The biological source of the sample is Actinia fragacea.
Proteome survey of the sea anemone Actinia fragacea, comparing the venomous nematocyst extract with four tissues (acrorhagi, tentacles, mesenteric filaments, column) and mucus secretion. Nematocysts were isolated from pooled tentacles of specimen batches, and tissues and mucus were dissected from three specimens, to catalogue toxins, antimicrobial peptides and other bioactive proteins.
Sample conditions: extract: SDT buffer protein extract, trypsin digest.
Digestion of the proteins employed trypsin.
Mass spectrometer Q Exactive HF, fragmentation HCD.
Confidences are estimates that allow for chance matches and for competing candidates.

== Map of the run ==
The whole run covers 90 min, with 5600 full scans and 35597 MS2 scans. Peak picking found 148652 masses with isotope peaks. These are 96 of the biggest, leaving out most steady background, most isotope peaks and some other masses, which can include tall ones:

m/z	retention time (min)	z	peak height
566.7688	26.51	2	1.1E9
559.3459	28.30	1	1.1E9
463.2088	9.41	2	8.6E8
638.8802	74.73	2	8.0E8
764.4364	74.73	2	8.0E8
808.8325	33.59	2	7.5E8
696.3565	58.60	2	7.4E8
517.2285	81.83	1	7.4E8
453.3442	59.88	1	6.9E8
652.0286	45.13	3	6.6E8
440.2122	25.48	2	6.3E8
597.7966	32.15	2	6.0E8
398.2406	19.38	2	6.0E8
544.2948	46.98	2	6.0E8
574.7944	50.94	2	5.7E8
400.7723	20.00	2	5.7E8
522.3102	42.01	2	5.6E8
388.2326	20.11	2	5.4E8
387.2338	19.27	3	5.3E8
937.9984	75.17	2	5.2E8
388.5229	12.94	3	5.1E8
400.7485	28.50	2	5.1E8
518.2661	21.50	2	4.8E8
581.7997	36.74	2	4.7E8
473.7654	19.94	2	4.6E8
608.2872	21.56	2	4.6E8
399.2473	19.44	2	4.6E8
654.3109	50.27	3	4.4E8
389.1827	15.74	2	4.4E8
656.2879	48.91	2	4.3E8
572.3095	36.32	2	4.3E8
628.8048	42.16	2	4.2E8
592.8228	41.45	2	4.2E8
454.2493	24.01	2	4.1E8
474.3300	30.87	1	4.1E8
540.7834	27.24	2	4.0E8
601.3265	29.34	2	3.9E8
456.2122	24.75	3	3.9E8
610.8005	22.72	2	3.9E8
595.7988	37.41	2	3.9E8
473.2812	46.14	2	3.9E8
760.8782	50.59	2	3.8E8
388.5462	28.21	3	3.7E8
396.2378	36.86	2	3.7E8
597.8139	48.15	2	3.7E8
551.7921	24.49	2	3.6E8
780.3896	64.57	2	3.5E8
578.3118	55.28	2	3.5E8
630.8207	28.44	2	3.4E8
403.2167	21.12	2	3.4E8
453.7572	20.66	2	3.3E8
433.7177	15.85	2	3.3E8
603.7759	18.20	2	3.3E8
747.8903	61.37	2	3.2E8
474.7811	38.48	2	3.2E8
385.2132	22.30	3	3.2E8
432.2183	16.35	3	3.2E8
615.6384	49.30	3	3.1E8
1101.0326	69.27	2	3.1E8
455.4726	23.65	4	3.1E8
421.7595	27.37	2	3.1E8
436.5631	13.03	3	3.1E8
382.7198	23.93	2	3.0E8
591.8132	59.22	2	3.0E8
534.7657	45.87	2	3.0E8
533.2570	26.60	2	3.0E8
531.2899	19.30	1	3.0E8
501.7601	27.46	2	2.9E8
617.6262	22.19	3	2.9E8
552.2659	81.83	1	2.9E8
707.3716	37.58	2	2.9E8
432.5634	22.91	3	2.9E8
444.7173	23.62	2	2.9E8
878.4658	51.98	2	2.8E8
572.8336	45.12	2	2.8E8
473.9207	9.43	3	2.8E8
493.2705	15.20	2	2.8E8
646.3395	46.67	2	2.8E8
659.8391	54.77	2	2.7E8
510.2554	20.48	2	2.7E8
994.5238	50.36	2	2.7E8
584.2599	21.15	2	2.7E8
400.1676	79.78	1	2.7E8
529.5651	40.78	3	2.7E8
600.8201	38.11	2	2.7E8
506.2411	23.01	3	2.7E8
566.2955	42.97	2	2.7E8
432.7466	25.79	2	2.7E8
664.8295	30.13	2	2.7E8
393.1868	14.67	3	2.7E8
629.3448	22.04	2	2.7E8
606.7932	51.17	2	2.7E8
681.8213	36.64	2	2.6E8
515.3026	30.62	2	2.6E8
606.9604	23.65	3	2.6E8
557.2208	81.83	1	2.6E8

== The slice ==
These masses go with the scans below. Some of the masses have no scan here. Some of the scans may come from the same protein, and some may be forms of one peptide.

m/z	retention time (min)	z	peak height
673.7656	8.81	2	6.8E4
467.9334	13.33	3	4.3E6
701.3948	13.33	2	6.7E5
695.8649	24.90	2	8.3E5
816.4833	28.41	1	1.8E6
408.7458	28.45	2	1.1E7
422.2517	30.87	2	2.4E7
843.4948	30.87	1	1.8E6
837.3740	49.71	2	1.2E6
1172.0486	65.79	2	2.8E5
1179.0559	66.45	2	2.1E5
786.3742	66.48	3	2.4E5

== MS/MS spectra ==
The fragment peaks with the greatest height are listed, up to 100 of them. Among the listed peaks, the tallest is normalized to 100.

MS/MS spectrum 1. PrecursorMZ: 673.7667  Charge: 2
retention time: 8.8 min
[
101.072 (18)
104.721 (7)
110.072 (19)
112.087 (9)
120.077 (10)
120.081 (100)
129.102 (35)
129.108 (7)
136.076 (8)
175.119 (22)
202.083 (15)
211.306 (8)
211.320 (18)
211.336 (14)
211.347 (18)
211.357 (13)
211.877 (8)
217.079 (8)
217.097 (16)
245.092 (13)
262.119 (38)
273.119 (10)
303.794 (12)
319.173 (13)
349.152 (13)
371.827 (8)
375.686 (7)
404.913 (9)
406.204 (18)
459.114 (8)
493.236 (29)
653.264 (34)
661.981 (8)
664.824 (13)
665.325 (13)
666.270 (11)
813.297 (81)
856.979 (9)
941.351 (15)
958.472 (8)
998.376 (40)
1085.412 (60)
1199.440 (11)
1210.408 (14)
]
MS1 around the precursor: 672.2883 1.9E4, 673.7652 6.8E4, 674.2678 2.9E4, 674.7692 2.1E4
Plausible peptides: {"FNSGQC[Carbamidomethyl]C[Carbamidomethyl]SSGSR": "99%"}
Source protein: Retinal dehydrogenase 1-like (LOC116308659, A0A6P8J5M4, Actinia tenebrosa)
Fragment assignments: imm(Q) 101.072 | imm(R-NH3) 112.087 | imm(F) 120.081 | y1 175.119 | internal NS 202.083 | b2-NH3 245.092 | b2 262.119 | internal SGQ 273.119 | y3 319.173 | b3 349.152 | y4 406.204 | y5 493.236 | y6 653.264 | y7 813.297 | y8 941.351 | y9 998.376 | y10 1085.412 | y11 1199.440

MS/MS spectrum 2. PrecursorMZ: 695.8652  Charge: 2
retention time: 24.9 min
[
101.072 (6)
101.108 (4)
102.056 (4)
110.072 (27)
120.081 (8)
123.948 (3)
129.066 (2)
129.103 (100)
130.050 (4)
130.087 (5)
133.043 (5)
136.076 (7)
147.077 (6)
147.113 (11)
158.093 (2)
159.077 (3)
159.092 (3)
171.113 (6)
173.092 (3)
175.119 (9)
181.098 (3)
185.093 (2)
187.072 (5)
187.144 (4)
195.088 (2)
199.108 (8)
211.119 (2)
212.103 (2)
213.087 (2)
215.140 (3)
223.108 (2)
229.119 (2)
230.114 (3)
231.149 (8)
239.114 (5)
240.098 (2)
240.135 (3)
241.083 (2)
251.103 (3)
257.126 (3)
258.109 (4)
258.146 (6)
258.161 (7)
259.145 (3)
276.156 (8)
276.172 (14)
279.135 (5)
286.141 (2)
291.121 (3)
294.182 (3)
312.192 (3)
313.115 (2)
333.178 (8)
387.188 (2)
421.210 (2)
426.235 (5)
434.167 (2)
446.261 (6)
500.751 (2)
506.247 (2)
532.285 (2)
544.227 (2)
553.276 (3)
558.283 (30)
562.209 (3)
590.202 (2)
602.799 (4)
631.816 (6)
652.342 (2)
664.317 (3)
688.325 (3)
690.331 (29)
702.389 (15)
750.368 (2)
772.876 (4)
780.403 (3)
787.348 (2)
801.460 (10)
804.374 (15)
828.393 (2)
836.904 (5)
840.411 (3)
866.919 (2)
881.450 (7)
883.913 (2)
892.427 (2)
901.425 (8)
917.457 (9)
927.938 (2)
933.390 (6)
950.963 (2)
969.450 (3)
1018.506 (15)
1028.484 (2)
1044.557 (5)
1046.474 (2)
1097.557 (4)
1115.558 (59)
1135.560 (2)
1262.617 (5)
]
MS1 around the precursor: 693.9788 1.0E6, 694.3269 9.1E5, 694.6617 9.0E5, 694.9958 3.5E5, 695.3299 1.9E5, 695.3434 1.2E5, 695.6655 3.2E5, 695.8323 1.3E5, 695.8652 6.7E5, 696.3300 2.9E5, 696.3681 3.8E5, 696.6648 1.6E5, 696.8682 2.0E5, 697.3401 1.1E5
Plausible peptides: {"KFPTINPSTEEK": "99%"}
Source protein: Retinal dehydrogenase 1-like (LOC116308659, A0A6P8J5M4, Actinia tenebrosa)
Fragment assignments: a1 101.108 | imm(E) 102.056 | imm(F) 120.081 | y1-H2O 129.103 | y1-NH3 130.087 | y1 147.113 | y2-H2O 258.146 | b2-H2O 258.161 | b2-NH3 259.145 | y2 276.156 | b2 276.172 | internal PST 286.141 | internal PTI-H2O 294.182 | internal PTI 312.192 | y3-H2O 387.188 | internal PTIN 426.235 | y9-H2O++ 500.751 | y4 506.247 | internal PSTEE 544.227 | y11++ 631.816 | y6 690.331 | y7-NH3 787.348 | y7 804.374 | y8 917.457 | y9 1018.506 | b10-H2O 1097.557 | y11 1262.617

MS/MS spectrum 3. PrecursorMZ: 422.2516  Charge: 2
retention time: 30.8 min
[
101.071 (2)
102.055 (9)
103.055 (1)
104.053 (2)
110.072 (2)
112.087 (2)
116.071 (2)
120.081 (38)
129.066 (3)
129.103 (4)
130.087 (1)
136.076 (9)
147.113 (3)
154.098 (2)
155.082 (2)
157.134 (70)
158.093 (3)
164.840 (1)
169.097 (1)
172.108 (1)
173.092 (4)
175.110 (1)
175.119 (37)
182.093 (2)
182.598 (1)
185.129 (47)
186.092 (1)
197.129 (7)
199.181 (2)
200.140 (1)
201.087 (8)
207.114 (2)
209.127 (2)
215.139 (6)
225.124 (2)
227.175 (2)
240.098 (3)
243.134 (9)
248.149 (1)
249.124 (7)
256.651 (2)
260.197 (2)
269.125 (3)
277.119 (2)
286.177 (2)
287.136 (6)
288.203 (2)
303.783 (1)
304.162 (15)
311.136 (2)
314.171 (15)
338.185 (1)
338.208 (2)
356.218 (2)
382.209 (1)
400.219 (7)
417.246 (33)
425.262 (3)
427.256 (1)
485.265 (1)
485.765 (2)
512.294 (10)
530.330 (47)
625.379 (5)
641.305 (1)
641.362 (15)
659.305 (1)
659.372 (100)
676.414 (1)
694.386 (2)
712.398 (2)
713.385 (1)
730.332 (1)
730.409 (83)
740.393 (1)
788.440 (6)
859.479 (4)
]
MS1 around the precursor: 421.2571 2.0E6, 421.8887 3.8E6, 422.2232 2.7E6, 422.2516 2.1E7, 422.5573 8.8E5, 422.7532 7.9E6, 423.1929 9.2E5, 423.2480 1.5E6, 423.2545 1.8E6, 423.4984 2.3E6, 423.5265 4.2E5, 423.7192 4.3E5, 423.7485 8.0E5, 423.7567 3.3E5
Plausible peptides: {"LAELIER": "98%"}
Source protein: Retinal dehydrogenase 1-like (LOC116308659, A0A6P8J5M4, Actinia tenebrosa)
Fragment assignments: imm(E) 102.055 | imm(R-NH3) 112.087 | a2 157.134 | y1-NH3 158.093 | internal AE-CO 173.092 | y1 175.119 | b2 185.129 | internal LI-CO 199.181 | internal AE 201.087 | internal EL-CO 215.139 | internal EL-H2O 225.124 | internal LI 227.175 | internal EL 243.134 | a3 286.177 | y2-NH3 287.136 | y2 304.162 | b3 314.171 | internal ELI-H2O 338.208 | internal ELI 356.218 | y3-NH3 400.219 | y3 417.246 | b4 427.256 | y4 530.330 | y5-H2O 641.362 | y5 659.372 | y6-H2O 712.398 | y6-NH3 713.385 | y6 730.409
Looks chimeric with: FEQAYLSHIR, charge 3, m/z 421.89; its peaks: b2 277.119 | y2 288.203 | y3 425.262 | y4 512.294 | y5 625.379 | y6 788.440 | y7 859.479

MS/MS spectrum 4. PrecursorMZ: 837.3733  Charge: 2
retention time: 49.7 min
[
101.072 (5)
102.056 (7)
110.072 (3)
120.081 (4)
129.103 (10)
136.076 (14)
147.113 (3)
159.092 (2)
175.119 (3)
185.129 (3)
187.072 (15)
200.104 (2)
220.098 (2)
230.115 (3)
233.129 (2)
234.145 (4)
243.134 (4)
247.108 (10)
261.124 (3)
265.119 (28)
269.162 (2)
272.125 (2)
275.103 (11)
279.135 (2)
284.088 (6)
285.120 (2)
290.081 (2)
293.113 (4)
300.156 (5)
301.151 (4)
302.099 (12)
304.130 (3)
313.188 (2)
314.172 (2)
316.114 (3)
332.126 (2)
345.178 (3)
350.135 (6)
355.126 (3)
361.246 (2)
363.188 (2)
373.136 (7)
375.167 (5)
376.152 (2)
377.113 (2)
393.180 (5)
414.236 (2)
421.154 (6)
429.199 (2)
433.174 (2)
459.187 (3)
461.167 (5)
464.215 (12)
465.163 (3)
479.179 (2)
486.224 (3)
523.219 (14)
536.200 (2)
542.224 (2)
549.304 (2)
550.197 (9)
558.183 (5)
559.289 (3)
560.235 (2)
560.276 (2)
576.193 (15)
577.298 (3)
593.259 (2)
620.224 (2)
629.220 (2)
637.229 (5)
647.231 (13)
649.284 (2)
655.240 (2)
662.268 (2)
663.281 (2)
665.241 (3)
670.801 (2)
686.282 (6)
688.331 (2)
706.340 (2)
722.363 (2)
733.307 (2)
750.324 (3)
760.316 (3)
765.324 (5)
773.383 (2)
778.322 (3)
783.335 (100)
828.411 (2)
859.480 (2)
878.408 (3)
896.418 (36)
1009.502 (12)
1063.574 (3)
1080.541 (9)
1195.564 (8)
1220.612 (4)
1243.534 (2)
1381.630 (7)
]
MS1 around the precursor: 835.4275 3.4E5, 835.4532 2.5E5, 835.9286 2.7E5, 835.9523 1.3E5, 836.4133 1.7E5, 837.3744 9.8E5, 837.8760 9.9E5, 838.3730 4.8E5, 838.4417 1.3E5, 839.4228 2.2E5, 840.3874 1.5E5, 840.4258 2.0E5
Plausible peptides: {"EYGEDALLPYC[Carbamidomethyl]ESK": "99%"}
Source protein: Retinal dehydrogenase 1-like (LOC116308659, A0A6P8J5M4, Actinia tenebrosa)
Fragment assignments: a1 102.056 | y1-H2O 129.103 | imm(Y) 136.076 | y1 147.113 | internal AL 185.129 | internal GE 187.072 | internal PY-CO 233.129 | y2 234.145 | internal PY 261.124 | a2 265.119 | b2-H2O 275.103 | internal GED-H2O 284.088 | internal C[Carbamidomethyl]E 290.081 | b2 293.113 | internal DAL 300.156 | internal GED 302.099 | internal EDA 316.114 | b3-H2O 332.126 | y3-H2O 345.178 | b3 350.135 | y3 363.188 | internal GEDA 373.136 | internal C[Carbamidomethyl]ES 377.113 | internal PYC[Carbamidomethyl] 421.154 | internal EDAL 429.199 | b4-H2O 461.167 | internal YGED 465.163 | b4 479.179 | y4 523.219 | internal PYC[Carbamidomethyl]E 550.197 | b5-H2O 576.193 | internal PYC[Carbamidomethyl]ES 637.229 | b6-H2O 647.231 | b6 665.241 | y5 686.282 | b7-H2O 760.316 | y6-H2O 765.324 | b7 778.322 | y6 783.335 | y7-H2O 878.408 | y7 896.418 | y8 1009.502 | y9 1080.541 | y10 1195.564 | y12 1381.630

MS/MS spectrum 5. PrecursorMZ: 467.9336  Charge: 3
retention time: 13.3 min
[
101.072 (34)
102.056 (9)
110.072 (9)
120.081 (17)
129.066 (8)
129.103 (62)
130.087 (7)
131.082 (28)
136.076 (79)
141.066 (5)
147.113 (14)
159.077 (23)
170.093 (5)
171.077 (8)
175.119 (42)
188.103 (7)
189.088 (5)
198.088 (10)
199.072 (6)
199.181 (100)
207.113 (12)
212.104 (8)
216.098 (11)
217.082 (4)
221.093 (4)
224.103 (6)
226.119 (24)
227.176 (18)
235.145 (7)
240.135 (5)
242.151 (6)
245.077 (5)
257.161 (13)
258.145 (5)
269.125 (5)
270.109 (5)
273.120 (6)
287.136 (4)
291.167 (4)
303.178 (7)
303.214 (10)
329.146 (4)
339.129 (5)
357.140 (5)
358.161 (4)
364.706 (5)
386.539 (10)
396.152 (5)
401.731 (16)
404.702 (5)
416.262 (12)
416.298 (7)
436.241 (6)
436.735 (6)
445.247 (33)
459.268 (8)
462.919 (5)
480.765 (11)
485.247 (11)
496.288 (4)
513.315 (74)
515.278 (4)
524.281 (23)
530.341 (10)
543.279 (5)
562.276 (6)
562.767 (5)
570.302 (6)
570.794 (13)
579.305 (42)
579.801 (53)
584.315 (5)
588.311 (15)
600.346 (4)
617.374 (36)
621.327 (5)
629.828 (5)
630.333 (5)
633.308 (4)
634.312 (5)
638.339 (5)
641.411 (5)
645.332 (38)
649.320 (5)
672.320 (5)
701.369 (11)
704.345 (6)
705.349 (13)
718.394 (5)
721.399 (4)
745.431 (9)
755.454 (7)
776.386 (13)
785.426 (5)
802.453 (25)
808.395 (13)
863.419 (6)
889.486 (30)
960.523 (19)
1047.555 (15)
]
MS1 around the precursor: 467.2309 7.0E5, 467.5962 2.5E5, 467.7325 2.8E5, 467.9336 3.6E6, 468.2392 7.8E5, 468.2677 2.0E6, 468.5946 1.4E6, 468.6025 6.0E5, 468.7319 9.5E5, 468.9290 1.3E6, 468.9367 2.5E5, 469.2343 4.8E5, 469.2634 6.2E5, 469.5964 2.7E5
Plausible peptides: {"LIQSASGQSNLKR": "99%"}
Source protein: Retinal dehydrogenase 1-like (LOC116308659, A0A6P8J5M4, Actinia tenebrosa)
Fragment assignments: imm(Q) 101.072 | internal SA-CO 131.082 | internal SA-H2O 141.066 | internal SA 159.077 | y1 175.119 | internal QS-CO 188.103 | internal QS-H2O 198.088 | a2 199.181 | internal QS 216.098 | b2 227.176 | internal IQ 242.151 | y4-NH3++ 257.161 | internal QSA-H2O 269.125 | internal SGQ 273.120 | internal QSA 287.136 | y2 303.214 | y6-NH3++ 364.706 | y7++ 401.731 | y3 416.298 | y8-H2O++ 436.241 | y8-NH3++ 436.735 | y8++ 445.247 | y9++ 480.765 | y4-NH3 513.315 | y10-H2O++ 515.278 | y10++ 524.281 | y4 530.341 | y11-H2O++ 579.305 | y11-NH3++ 579.801 | y11++ 588.311 | y5 617.374 | y6 745.431 | y7 802.453 | y8 889.486 | y9 960.523 | y10 1047.555

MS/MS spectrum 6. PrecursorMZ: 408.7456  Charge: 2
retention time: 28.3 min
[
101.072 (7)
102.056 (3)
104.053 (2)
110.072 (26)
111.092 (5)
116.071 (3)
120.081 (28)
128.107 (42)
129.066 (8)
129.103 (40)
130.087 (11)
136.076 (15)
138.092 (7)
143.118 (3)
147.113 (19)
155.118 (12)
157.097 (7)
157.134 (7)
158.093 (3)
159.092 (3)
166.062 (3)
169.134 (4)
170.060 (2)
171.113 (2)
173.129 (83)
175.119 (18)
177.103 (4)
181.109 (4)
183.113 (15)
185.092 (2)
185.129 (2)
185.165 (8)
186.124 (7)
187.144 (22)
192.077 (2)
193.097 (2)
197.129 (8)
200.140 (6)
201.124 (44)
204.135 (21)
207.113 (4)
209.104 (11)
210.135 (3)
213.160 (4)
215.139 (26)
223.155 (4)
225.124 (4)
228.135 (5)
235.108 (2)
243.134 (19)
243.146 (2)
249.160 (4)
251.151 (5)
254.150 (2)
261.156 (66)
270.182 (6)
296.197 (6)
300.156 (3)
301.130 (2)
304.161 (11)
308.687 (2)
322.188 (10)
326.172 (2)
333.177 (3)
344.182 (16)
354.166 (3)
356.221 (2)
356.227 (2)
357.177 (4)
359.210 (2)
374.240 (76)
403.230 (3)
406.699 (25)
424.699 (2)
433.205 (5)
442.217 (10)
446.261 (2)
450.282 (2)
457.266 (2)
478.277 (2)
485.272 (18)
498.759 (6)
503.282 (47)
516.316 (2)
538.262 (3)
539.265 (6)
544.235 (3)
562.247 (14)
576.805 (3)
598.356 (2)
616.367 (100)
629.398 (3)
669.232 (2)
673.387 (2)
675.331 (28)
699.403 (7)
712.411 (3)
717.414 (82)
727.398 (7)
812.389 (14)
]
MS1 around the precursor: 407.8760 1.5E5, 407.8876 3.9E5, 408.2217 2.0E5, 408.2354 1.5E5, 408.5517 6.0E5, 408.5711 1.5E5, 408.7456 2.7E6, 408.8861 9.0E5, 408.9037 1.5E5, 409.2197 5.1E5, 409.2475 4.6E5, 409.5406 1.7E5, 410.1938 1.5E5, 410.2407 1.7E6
Plausible peptides: {"VTLELGGK": "98%"}
Source protein: Retinal dehydrogenase 1-like (LOC116308659, A0A6P8J5M4, Actinia tenebrosa)
Fragment assignments: imm(E) 102.056 | y1-H2O 129.103 | y1-NH3 130.087 | internal LG-CO 143.118 | y1 147.113 | internal LG 171.113 | a2 173.129 | b2-H2O 183.113 | y2-H2O 186.124 | internal TL-CO 187.144 | internal TL-H2O 197.129 | b2 201.124 | y2 204.135 | internal TL 215.139 | internal LE-H2O 225.124 | internal LE 243.134 | y3-H2O 243.146 | y3 261.156 | b3-H2O 296.197 | internal ELG 300.156 | y6++ 308.687 | internal TLE-H2O 326.172 | internal TLE 344.182 | internal LEL 356.221 | y4-H2O 356.227 | internal ELGG 357.177 | y7++ 359.210 | y4 374.240 | internal TLEL 457.266 | y5-H2O 485.272 | y5 503.282 | y6-H2O 598.356 | y6 616.367 | y7-H2O 699.403 | y7 717.414
Looks chimeric with: AGVLAHLEEER, charge 3, m/z 408.55; its peaks: b2 129.066 | y1 175.119 | b3 228.135 | y2 304.161 | y3 433.205 | y4 562.247 | y5 675.331 | y6 812.389

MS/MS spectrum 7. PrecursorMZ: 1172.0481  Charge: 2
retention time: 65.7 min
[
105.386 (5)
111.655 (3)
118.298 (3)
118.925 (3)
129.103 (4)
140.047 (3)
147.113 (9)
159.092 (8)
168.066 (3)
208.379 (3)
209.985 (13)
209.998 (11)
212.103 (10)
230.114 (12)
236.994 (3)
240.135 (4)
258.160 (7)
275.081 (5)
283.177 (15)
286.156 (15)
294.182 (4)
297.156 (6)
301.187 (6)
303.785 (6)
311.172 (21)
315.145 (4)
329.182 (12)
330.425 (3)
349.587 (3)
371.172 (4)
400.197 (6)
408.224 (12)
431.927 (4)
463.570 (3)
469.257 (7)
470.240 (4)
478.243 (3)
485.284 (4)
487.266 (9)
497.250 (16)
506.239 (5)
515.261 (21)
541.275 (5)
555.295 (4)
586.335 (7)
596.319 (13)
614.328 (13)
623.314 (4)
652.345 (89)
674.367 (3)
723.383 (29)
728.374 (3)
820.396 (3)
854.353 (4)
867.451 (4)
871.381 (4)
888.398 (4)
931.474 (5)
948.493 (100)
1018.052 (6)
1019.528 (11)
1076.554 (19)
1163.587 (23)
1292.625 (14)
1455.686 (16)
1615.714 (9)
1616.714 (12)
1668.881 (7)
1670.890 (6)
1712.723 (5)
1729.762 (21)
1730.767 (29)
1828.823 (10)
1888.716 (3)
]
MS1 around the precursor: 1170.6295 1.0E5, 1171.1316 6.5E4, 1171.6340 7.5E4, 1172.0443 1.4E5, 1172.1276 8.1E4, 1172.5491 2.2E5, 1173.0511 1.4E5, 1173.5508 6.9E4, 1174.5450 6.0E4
Plausible peptides: {"AGTVWVNC[Carbamidomethyl]YESGAPQAPFGGFK": "99%"}
Source protein: Retinal dehydrogenase 1-like (LOC116308659, A0A6P8J5M4, Actinia tenebrosa)
Fragment assignments: y1-H2O 129.103 | y1 147.113 | imm(W) 159.092 | b3-H2O 212.103 | b3 230.114 | internal VW-CO 258.160 | internal NC[Carbamidomethyl] 275.081 | internal VW 286.156 | y2 294.182 | internal APQ 297.156 | a4 301.187 | b4-H2O 311.172 | b4 329.182 | internal WVN 400.197 | y4 408.224 | a5 487.266 | b5-H2O 497.250 | internal PFGGF 506.239 | b5 515.261 | internal PQAPF 541.275 | y5 555.295 | a6 586.335 | b6-H2O 596.319 | b6 614.328 | y6 652.345 | y7 723.383 | b7 728.374 | b8-NH3 871.381 | b8 888.398 | y9-NH3 931.474 | y9 948.493 | y10 1019.528 | y11 1076.554 | y12 1163.587 | y13 1292.625 | y14 1455.686 | y15 1615.714 | y15 M+1 1616.714 | y16-NH3 1712.723 | y16 1729.762 | y16 M+1 1730.767 | y17 1828.823

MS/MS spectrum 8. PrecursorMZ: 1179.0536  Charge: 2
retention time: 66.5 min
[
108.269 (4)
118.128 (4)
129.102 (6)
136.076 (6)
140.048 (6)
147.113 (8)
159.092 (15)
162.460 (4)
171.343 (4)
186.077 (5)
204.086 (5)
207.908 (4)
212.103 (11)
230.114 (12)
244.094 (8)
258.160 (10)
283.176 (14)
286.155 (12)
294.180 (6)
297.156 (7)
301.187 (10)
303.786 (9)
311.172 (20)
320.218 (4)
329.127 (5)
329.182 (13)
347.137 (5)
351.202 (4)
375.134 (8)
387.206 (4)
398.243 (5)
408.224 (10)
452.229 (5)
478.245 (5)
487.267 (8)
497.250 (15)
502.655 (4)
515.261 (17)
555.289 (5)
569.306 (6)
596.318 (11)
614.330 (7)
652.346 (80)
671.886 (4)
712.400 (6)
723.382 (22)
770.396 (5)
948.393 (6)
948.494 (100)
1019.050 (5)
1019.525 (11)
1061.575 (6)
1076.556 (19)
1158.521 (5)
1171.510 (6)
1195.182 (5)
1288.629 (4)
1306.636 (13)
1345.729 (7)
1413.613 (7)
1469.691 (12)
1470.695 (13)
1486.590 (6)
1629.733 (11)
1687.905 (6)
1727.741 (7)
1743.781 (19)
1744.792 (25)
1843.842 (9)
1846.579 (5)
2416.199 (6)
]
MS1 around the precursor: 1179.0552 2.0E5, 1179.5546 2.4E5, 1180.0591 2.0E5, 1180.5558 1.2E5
Compared with scan 7, this peptide measures about 14.01 Da heavier. The peaks in common include that scan's y2, y4, y5, y6, y7, y9, y10 and y11. Shifted by that mass: that scan's y13 to 1306.636, y15 to 1629.733, y16 to 1743.781.
Plausible peptides: {"AGTVWVNC[Carbamidomethyl]YE[Methyl]SGAPQAPFGGFK": "90%"}
Source protein: Retinal dehydrogenase 1-like (LOC116308659, A0A6P8J5M4, Actinia tenebrosa)
Fragment assignments: y1-H2O 129.102 | imm(Y) 136.076 | y1 147.113 | imm(W) 159.092 | b3-H2O 212.103 | b3 230.114 | internal VW-CO 258.160 | internal VW 286.155 | y2 294.180 | internal APQ 297.156 | a4 301.187 | b4-H2O 311.172 | b4 329.182 | y3 351.202 | internal TVW 387.206 | y4 408.224 | a5 487.267 | b5-H2O 497.250 | b5 515.261 | y5 555.289 | b6-H2O 596.318 | b6 614.330 | y6 652.346 | y7 723.382 | y9 948.494 | y10 1019.525 | y11 1076.556 | y13-H2O 1288.629 | y13 1306.636 | y15 1629.733 | y16 1743.781 | y16 M+1 1744.792

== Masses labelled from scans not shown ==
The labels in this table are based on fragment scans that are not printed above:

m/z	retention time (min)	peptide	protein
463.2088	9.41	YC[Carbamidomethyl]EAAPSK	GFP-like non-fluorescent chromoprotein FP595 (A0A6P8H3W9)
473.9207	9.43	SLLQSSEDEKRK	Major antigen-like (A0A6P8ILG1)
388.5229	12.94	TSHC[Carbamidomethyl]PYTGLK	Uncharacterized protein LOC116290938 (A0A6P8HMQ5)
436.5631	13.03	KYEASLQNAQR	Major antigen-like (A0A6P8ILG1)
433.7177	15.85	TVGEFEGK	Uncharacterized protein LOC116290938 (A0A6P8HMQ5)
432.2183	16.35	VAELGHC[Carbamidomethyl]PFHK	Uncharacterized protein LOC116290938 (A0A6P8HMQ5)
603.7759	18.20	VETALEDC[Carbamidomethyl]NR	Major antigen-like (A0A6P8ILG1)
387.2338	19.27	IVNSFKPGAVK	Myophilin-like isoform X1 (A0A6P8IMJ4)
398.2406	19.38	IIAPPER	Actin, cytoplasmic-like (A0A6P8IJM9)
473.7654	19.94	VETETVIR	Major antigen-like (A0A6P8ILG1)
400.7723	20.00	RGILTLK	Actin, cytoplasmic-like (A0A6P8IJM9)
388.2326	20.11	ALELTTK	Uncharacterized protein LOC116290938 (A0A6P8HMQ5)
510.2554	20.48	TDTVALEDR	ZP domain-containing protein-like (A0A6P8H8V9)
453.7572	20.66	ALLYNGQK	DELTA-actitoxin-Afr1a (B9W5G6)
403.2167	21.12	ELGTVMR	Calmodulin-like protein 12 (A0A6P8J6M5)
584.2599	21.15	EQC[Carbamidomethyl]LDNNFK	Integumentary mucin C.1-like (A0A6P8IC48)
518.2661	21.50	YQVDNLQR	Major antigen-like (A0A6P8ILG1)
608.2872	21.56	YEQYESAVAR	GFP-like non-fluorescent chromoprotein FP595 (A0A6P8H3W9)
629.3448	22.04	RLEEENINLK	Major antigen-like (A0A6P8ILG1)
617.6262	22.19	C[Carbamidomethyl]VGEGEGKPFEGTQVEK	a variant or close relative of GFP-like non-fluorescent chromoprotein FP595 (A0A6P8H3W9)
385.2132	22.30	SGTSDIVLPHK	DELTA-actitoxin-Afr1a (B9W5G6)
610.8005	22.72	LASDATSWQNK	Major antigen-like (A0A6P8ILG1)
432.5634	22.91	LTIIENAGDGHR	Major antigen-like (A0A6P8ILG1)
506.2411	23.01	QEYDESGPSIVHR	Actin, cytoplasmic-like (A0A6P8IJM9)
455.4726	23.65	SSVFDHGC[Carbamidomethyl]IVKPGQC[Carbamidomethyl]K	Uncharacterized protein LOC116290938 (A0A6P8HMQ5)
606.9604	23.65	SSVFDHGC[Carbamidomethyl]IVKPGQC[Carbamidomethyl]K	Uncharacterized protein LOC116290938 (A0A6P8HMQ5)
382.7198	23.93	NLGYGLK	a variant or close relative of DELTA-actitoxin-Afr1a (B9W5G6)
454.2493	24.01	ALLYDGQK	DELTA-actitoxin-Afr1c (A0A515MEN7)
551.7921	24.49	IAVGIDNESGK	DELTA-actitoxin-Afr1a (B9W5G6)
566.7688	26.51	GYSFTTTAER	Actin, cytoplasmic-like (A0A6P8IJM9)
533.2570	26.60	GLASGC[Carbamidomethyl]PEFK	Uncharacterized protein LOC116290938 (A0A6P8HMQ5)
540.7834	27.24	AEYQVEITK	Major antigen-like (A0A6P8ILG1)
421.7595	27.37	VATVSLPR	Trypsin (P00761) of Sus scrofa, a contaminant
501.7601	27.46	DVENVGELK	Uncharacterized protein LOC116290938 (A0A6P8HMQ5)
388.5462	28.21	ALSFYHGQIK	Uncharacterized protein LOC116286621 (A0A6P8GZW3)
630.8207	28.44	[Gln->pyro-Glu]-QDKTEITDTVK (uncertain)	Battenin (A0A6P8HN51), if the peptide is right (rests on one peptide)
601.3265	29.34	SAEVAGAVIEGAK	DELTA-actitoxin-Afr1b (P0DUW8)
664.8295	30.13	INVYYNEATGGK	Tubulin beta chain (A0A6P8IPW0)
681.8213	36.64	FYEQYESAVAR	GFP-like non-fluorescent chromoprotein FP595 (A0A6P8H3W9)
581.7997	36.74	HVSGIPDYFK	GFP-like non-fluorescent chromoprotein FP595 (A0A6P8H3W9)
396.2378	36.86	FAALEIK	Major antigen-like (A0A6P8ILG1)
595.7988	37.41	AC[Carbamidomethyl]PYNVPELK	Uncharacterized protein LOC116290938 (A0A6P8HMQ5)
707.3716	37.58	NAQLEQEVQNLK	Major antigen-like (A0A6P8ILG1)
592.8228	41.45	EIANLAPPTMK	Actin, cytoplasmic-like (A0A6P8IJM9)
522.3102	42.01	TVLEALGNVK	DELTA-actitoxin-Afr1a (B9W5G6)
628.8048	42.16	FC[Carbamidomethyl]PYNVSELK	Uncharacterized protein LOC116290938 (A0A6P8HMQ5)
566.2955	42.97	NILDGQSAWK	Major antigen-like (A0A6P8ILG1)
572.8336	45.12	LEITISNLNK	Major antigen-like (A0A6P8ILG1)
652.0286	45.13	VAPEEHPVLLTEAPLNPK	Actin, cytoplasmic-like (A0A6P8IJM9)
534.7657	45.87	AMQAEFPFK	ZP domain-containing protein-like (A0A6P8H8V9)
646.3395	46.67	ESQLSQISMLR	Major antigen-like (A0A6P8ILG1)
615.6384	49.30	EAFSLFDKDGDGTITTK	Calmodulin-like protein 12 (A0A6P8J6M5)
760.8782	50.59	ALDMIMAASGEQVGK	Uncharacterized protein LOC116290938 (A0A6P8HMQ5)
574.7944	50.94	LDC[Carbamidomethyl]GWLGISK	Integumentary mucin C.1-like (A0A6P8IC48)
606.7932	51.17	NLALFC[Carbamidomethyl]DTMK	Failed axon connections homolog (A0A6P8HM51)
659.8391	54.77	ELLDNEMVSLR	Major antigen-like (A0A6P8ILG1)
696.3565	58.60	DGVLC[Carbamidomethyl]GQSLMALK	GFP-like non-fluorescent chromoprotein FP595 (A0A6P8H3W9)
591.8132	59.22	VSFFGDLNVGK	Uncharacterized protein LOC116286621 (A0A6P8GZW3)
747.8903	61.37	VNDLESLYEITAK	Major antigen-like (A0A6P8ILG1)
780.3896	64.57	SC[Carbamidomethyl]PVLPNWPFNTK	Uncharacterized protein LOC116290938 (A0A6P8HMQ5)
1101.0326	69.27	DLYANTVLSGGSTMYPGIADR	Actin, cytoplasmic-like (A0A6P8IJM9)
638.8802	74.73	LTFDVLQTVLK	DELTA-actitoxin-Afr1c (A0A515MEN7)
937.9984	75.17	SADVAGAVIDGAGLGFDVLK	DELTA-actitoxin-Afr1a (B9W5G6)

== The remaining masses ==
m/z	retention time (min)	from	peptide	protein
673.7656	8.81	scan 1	FNSGQC[Carbamidomethyl]C[Carbamidomethyl]SSGSR	Retinal dehydrogenase 1-like (A0A6P8J5M4)
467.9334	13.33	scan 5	LIQSASGQSNLKR	Retinal dehydrogenase 1-like (A0A6P8J5M4)
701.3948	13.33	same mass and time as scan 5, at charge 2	LIQSASGQSNLKR	Retinal dehydrogenase 1-like (A0A6P8J5M4)
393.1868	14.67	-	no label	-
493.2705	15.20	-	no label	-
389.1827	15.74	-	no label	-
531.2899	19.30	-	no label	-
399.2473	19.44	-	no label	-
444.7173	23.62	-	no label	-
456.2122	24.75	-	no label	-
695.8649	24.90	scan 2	KFPTINPSTEEK	Retinal dehydrogenase 1-like (A0A6P8J5M4)
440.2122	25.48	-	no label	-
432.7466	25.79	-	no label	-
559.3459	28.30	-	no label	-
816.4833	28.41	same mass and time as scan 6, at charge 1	VTLELGGK	Retinal dehydrogenase 1-like (A0A6P8J5M4)
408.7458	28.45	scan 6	VTLELGGK	Retinal dehydrogenase 1-like (A0A6P8J5M4)
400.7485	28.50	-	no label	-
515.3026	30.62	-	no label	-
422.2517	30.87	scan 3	LAELIER	Retinal dehydrogenase 1-like (A0A6P8J5M4)
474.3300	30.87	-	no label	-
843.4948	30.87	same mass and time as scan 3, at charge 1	LAELIER	Retinal dehydrogenase 1-like (A0A6P8J5M4)
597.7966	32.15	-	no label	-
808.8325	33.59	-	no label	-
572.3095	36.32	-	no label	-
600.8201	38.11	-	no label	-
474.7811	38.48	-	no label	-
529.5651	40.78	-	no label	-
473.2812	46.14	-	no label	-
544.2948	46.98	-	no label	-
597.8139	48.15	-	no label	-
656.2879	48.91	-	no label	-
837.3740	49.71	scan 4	EYGEDALLPYC[Carbamidomethyl]ESK	Retinal dehydrogenase 1-like (A0A6P8J5M4)
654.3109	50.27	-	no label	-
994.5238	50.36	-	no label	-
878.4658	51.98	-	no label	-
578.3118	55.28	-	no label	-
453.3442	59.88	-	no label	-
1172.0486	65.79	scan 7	AGTVWVNC[Carbamidomethyl]YESGAPQAPFGGFK	Retinal dehydrogenase 1-like (A0A6P8J5M4)
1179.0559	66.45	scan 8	AGTVWVNC[Carbamidomethyl]YE[Methyl]SGAPQAPFGGFK	Retinal dehydrogenase 1-like (A0A6P8J5M4)
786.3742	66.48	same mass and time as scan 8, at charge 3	AGTVWVNC[Carbamidomethyl]YE[Methyl]SGAPQAPFGGFK	Retinal dehydrogenase 1-like (A0A6P8J5M4)
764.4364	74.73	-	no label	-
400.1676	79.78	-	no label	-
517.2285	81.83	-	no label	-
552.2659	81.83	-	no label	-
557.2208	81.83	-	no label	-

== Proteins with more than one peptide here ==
- Scans 1, 2, 3, 4, 5, 6, 7 and 8: 7 peptides of Retinal dehydrogenase 1-like (LOC116308659, A0A6P8J5M4, Actinia tenebrosa). These scans cover residues 32-43, 87-93, 247-267, 291-302, 443-464 and 471-484 of its 495 residues.